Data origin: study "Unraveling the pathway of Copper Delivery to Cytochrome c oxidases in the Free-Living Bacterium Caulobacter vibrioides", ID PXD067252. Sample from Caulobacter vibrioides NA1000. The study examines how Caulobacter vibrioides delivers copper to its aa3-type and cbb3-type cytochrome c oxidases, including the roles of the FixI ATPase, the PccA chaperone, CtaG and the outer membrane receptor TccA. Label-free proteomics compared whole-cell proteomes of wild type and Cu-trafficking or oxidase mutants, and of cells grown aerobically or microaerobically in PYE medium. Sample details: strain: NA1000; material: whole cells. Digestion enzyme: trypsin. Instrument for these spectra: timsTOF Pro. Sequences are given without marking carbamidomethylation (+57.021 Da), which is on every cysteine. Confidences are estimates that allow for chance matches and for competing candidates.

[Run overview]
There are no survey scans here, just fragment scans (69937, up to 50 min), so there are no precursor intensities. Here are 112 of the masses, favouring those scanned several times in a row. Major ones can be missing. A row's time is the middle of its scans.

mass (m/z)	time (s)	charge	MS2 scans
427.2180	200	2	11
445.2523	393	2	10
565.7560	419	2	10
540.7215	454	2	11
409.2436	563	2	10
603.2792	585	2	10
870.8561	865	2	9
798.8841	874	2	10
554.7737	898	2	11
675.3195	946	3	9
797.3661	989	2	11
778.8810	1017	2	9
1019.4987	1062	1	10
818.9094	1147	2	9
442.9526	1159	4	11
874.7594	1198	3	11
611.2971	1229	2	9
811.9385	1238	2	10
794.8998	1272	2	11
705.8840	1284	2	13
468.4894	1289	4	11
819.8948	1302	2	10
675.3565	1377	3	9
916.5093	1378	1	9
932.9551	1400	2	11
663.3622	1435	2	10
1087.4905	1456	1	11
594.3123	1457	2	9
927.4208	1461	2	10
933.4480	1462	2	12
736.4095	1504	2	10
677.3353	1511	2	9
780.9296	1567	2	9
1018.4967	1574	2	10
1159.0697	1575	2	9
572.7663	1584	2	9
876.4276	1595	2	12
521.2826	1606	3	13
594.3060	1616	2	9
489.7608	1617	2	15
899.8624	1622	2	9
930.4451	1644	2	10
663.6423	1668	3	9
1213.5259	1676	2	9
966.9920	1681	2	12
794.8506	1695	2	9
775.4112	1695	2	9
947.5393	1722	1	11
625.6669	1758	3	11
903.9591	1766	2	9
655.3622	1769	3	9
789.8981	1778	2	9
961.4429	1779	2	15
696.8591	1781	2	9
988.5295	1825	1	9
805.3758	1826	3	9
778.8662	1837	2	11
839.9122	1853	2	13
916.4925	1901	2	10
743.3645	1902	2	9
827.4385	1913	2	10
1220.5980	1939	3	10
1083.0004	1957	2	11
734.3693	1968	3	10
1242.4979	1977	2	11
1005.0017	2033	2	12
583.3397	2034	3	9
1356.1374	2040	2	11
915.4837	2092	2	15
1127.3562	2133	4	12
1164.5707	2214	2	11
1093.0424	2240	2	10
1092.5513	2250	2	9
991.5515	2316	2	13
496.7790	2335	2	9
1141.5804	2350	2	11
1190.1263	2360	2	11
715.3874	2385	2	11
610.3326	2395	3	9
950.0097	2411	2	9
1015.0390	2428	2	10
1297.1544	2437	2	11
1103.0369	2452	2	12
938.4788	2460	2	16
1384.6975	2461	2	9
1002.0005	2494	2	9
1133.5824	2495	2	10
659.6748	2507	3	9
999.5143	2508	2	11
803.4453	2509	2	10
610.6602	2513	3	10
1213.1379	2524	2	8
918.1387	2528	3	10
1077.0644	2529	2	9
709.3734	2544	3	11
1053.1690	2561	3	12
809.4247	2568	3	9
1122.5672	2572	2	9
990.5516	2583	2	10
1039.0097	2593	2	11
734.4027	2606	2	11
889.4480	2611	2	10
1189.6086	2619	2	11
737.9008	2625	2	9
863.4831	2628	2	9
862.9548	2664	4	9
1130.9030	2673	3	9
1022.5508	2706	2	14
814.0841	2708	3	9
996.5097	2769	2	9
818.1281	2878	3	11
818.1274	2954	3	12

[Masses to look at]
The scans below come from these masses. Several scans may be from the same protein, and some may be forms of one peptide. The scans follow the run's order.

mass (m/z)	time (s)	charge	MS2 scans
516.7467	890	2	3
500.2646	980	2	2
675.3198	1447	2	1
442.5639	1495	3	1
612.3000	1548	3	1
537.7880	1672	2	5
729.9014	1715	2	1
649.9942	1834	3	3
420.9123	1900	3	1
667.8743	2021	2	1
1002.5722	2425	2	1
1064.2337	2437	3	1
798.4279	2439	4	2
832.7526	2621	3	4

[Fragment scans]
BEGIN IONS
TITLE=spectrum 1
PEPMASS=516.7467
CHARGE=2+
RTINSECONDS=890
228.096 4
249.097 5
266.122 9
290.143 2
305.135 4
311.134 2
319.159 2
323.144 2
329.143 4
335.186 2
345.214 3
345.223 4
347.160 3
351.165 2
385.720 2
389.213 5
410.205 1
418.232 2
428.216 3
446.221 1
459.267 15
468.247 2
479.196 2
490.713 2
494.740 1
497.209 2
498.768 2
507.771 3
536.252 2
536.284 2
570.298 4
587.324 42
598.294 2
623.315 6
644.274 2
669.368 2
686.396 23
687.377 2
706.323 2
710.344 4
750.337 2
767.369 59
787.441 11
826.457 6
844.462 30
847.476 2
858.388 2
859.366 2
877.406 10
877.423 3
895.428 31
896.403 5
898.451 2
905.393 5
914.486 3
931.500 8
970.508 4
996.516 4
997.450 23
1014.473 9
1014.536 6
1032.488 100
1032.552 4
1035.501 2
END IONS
Peak identities:
249.10 b2-NH3
266.12 b2
290.14 y2
305.14 b3-H2O
323.14 b3
347.16 y6-NH3 2+
389.21 y3
479.20 b5-H2O
497.21 b5
536.28 y4
623.32 y5
644.27 b6
710.34 y6
750.34 y7-NH3
767.37 y7
858.39 b8
877.42 y8-H2O
895.43 y8
1032.49 parent
Putative peptide: HQGSSFVDR
Confidence in the match: 99%
Probably mixed in: TSGTVQNAVR/2 at m/z 516.78, with y3 345.22, b5 446.22, y4 459.27, y5 587.32, y6 686.40, y7 787.44, y8 844.46, y9 931.50

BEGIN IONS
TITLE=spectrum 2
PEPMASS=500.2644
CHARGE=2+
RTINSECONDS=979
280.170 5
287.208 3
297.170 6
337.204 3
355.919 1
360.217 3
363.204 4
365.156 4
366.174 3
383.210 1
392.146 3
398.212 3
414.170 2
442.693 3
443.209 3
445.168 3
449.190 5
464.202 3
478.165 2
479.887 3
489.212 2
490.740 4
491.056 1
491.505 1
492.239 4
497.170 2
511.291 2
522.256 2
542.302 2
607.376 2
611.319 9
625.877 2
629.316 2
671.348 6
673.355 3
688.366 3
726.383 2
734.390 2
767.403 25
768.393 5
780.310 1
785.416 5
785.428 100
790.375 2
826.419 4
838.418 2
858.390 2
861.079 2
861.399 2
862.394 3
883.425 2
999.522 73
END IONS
Peak identities:
280.17 y4 2+
542.30 y4-NH3
611.32 internal PERID
671.35 y5-NH3
688.37 y5
767.40 y6-H2O
768.39 y6-NH3
785.43 y6
883.43 y7-NH3
999.52 parent
Putative peptide: VDPERIDR
Confidence in the match: 90%

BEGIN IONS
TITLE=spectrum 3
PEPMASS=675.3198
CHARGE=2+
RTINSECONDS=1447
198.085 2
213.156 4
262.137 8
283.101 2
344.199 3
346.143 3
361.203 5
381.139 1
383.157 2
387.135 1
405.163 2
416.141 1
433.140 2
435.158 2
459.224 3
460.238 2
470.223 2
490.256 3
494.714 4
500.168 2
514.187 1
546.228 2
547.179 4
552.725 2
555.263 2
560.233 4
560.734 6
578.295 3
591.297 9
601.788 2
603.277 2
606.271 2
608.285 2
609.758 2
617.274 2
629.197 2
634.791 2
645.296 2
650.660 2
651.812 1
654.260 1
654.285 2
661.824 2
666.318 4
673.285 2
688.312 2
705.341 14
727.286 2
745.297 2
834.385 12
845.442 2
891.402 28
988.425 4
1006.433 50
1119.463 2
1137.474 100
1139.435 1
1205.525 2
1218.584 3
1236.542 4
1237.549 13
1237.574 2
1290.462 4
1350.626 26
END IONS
Peak identities:
213.16 b2
262.14 y2
344.20 b3
346.14 internal VMD
361.20 y3
416.14 internal DGEN
433.14 internal MDGE
459.22 b4
490.26 y4
494.71 y9-H2O 2+
560.23 y10-H2O 2+
560.73 y10-NH3 2+
591.30 y5
609.76 y11-H2O 2+
645.30 b6
666.32 parent-H2O 2+
688.31 y6-NH3
705.34 y6
834.39 y7
891.40 y8
988.43 y9-H2O
1006.43 y9
1119.46 y10-H2O
1137.47 y10
1236.54 y11
Putative peptide: LVMDGENTEVDK
Confidence in the match: 99%

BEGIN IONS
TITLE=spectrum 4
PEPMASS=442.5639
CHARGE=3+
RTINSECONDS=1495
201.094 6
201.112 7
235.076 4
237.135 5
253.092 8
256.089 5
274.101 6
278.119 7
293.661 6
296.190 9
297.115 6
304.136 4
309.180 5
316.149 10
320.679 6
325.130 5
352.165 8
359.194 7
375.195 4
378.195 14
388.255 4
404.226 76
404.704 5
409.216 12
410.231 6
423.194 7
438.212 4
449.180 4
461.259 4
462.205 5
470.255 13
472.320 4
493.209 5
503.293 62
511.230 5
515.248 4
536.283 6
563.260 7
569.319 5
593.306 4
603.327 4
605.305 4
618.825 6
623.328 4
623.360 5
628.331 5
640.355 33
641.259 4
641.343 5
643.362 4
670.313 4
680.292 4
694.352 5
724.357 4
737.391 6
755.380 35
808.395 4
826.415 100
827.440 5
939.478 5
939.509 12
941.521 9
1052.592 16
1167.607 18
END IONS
Peak identities:
237.14 internal HV
253.09 internal DH
256.09 b3-H2O
274.10 b3
316.15 internal SDI
320.68 y6 2+
352.17 internal DHV
378.20 y7 2+
404.23 y4
404.70 y8-H2O 2+
470.26 y9 2+
503.29 y5
618.83 y12-H2O 2+
623.33 y6-NH3
640.36 y6
755.38 y7
808.40 y8-H2O
826.42 y8
939.51 y9
1052.59 y10
1167.61 y11
Putative peptide: ASDILADHVSAAR
Confidence in the match: 99%

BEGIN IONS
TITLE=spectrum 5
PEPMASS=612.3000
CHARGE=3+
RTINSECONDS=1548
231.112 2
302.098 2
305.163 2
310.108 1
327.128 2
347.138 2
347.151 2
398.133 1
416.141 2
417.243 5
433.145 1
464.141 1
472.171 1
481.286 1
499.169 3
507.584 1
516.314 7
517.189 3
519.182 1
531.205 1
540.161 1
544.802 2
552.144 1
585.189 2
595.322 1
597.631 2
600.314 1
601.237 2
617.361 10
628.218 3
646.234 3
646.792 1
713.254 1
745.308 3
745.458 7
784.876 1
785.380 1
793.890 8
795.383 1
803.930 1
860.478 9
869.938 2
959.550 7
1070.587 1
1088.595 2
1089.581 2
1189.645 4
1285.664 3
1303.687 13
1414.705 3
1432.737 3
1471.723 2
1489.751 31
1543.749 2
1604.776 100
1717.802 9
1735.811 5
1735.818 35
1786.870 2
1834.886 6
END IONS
Peak identities:
302.10 internal DGE
416.14 internal DGEN
417.24 y3
516.31 y4
544.80 y9 2+
595.32 y10 2+
617.36 y5
745.46 y6
793.89 y14-H2O 2+
860.48 y7
959.55 y8
1070.59 y9-H2O
1088.60 y9
1189.65 y10
1285.66 y11-H2O
1303.69 y11
1414.71 y12-H2O
1432.74 y12
1471.72 y13-H2O
1489.75 y13
1604.78 y14
1717.80 y15-H2O
1735.82 y15
1834.89 parent
Putative peptide: VMDGENTEVDKTVIER
Confidence in the match: 99%

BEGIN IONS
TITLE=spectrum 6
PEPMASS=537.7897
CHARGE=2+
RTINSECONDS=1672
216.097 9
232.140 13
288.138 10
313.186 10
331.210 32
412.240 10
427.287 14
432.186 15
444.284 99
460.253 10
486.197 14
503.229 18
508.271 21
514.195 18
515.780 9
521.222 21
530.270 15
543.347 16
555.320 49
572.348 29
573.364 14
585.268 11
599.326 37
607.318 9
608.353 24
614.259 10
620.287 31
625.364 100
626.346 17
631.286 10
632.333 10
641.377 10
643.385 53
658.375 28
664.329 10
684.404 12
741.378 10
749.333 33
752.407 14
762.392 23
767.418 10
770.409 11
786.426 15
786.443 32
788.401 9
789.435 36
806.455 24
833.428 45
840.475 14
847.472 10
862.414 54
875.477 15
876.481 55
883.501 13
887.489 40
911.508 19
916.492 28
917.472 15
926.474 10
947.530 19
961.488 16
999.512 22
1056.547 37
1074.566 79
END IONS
Peak identities:
521.22 y5
620.29 y6
641.38 b6
749.33 y7
862.41 y8
961.49 y9
1074.57 parent
Putative peptide: IVIEVSDDGK
Confidence in the match: 90%

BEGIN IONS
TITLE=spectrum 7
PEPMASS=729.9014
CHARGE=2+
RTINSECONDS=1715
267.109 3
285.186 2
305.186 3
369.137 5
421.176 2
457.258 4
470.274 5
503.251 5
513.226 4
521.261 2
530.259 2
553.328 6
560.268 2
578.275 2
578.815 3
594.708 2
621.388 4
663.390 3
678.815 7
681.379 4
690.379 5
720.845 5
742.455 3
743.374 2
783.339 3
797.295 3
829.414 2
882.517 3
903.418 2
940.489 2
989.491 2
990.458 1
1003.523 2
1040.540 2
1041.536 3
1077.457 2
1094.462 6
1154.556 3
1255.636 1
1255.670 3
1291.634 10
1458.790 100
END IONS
Peak identities:
305.19 y3
503.25 y5-H2O
521.26 y5
560.27 y6-H2O
578.28 y6
578.82 y12-NH3 2+
1003.52 y10
1255.67 b12
1458.79 parent
Putative peptide: RELGVINVGDTTGK
Confidence in the match: 90%

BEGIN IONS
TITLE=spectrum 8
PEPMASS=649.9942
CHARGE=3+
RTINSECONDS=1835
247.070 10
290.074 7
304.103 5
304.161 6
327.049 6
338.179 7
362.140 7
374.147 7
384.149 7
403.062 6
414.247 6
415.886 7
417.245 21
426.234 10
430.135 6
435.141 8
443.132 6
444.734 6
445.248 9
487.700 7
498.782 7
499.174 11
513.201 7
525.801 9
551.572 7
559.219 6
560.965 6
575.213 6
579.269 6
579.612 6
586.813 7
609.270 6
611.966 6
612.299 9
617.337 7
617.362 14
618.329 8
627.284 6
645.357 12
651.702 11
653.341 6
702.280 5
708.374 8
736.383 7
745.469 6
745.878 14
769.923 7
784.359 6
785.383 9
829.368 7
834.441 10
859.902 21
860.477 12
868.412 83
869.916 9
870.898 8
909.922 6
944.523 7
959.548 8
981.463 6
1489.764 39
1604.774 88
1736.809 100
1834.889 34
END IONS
Compared with scan 5, the neutral mass is about 113.08 Da heavier. The peaks in common include scan 5's y3, y5, y6, y7, y8, y13 and y14.
Peak identities:
304.16 y2
417.25 y3
586.81 y10-NH3 2+
612.30 y16 3+
617.36 y5
627.28 b6-H2O
736.38 y13-H2O 2+
745.47 y6
859.90 y15-NH3 2+
860.48 y7
868.41 y15 2+
959.55 y8
1489.76 y13
1604.77 y14
1834.89 y16
Putative peptide: LVMDGENTEVDKTVIER
Confidence in the match: 99%

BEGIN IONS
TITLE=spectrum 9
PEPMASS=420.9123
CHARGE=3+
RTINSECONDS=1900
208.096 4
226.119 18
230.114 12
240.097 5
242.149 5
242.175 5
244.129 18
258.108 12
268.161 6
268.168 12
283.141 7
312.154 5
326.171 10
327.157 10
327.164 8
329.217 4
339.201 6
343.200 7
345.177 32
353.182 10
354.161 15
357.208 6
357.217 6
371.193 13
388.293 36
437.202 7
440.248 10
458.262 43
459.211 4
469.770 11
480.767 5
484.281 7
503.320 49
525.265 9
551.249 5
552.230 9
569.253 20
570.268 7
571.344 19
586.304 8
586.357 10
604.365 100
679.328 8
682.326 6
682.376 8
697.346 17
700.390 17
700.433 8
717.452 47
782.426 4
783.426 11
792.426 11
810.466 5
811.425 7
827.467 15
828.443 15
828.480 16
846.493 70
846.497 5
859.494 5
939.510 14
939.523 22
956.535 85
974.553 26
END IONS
Peak identities: no ion series assigned
Putative peptide: not identified
Several fragments fit a peptide of similar m/z: ATIQELTDKIK/3 at m/z 420.58, with y3 388.29, y4 503.32, y5 604.37, y6 717.45, y7 846.49, y8 974.55

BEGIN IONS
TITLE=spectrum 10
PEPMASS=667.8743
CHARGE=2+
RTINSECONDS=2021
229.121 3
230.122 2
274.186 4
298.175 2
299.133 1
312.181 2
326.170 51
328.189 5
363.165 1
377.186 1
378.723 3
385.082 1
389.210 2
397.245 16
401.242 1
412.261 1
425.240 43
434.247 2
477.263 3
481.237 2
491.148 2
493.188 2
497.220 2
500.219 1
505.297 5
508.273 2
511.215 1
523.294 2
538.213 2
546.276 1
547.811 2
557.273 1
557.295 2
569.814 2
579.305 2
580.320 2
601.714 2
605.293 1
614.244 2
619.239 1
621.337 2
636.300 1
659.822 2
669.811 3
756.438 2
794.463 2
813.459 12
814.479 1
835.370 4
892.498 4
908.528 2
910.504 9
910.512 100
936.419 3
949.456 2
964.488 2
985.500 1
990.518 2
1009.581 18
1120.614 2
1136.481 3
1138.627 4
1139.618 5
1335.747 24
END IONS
Peak identities:
298.18 a3
326.17 b3
328.19 internal VEV
378.72 y7 2+
397.25 a4
425.24 b4
505.30 y10 2+
569.81 y11 2+
756.44 y7
813.46 y8
892.50 y9-H2O
910.51 y9
1009.58 y10
1120.61 y11-H2O
1138.63 y11
Putative peptide: PVEVPGPGQSVIR
Confidence in the match: 90%

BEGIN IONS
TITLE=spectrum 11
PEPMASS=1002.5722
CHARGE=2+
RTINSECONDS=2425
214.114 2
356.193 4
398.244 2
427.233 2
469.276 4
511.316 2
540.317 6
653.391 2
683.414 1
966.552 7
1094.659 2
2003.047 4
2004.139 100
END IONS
Peak identities:
214.11 b3
356.19 b5
469.28 b6
540.32 b7
653.39 b8
683.41 y6
966.55 y8
1094.66 y9
2004.14 parent
Putative peptide: AAAAALALAADKPWPQVALR
Confidence in the match: 90%

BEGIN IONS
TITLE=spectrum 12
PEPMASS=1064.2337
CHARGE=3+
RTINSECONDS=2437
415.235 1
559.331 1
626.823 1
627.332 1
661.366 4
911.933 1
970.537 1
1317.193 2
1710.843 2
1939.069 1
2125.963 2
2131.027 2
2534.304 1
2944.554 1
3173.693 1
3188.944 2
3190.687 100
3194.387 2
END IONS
Peak identities:
559.33 b6
626.82 y12 2+
661.37 y5
911.93 y17 2+
1939.07 b19
2944.55 y29
3190.69 parent
Putative peptide: FVVGGVVATSPIKLPDQTEPASAAGHPFLER
Confidence in the match: 60%
Next best: another sequence or form [40%]

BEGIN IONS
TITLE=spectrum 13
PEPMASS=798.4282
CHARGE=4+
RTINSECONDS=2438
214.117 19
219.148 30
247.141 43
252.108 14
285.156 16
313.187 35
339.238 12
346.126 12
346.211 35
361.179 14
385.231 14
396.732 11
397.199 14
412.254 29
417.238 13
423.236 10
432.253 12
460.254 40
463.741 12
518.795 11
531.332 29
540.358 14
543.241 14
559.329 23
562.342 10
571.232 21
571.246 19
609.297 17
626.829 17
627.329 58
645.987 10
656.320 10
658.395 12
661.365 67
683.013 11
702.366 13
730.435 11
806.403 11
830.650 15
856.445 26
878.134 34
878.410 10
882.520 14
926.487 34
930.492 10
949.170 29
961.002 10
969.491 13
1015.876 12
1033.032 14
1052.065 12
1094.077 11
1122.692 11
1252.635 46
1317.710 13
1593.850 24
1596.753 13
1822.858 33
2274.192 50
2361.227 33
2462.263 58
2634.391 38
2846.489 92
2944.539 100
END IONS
Peak identities:
214.12 internal VGG
219.15 a2
247.14 b2
313.19 internal VVGG
339.24 internal PIK
346.21 b3
385.23 b4-H2O
417.24 y3
460.25 b5
463.74 y8 2+
559.33 b6
571.23 internal PDQTE
626.83 y12 2+
645.99 y18 3+
658.40 b7
661.37 y5
878.13 y25 3+
926.49 y8
949.17 y28 3+
1252.64 y12
1822.86 y17
2274.19 y21
2361.23 y22
2462.26 y23
2944.54 y29
Putative peptide: FVVGGVVATSPIKLPDQTEPASAAGHPFLER
Confidence in the match: 90%

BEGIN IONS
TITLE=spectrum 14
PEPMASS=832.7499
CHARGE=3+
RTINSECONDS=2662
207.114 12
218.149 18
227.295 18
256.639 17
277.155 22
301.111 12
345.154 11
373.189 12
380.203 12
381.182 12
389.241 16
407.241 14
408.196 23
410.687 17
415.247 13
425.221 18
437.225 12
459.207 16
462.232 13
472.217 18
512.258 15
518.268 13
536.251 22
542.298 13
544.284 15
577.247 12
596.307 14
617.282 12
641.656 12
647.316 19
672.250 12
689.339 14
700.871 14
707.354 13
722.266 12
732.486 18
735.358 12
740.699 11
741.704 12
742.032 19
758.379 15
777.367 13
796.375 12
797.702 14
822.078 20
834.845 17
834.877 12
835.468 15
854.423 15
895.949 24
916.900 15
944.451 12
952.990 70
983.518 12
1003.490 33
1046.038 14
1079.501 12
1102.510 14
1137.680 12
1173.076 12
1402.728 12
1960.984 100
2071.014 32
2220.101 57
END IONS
Peak identities:
277.16 b2
373.19 internal LMQ
380.20 a3
408.20 b3
512.26 y4
536.25 b4
689.34 b6-NH3
700.87 y12 2+
740.70 y19 3+
758.38 y13 2+
895.95 y15 2+
1003.49 y8
1079.50 b9-NH3
1960.98 y17
2071.01 y18-H2O
2220.10 y19
Putative peptide: YLMQGLFQDGQIVLTYNHAER
Confidence in the match: 90%

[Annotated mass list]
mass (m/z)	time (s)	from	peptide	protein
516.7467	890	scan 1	HQGSSFVDR	metXA
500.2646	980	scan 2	VDPERIDR	cheAI
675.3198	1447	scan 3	LVMDGENTEVDK	cheAI
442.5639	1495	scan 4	ASDILADHVSAAR	cheAI
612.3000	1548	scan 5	VMDGENTEVDKTVIER	cheAI
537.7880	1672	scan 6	IVIEVSDDGK	cheAI
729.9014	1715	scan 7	RELGVINVGDTTGK	kduI
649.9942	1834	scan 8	LVMDGENTEVDKTVIER	cheAI
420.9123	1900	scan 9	unlabelled	-
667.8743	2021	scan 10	PVEVPGPGQSVIR	cheAI
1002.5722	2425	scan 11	AAAAALALAADKPWPQVALR	HTH tetR-type domain-containing protein (A0A0H3C4W5)
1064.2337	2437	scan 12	FVVGGVVATSPIKLPDQTEPASAAGHPFLER (uncertain)	kduI, if the peptide is right
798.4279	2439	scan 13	FVVGGVVATSPIKLPDQTEPASAAGHPFLER	kduI
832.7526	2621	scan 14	YLMQGLFQDGQIVLTYNHAER	kduI

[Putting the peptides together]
- Scans 2, 3, 4, 5, 6, 8 and 10: 7 peptides of Chemotaxis protein CheA (cheAI, A0A0H3C5E9). These scans cover residues 93-105, 351-371, 451-467 and 512-521 of its 762 residues.
- Scans 7, 13 and 14: 3 peptides of 4-deoxy-L-threo-5-hexosulose-uronate ketol-isomerase (kduI, B8H5V5). These scans cover residues 26-91 of its 279 residues. Scan 12 may belong here too.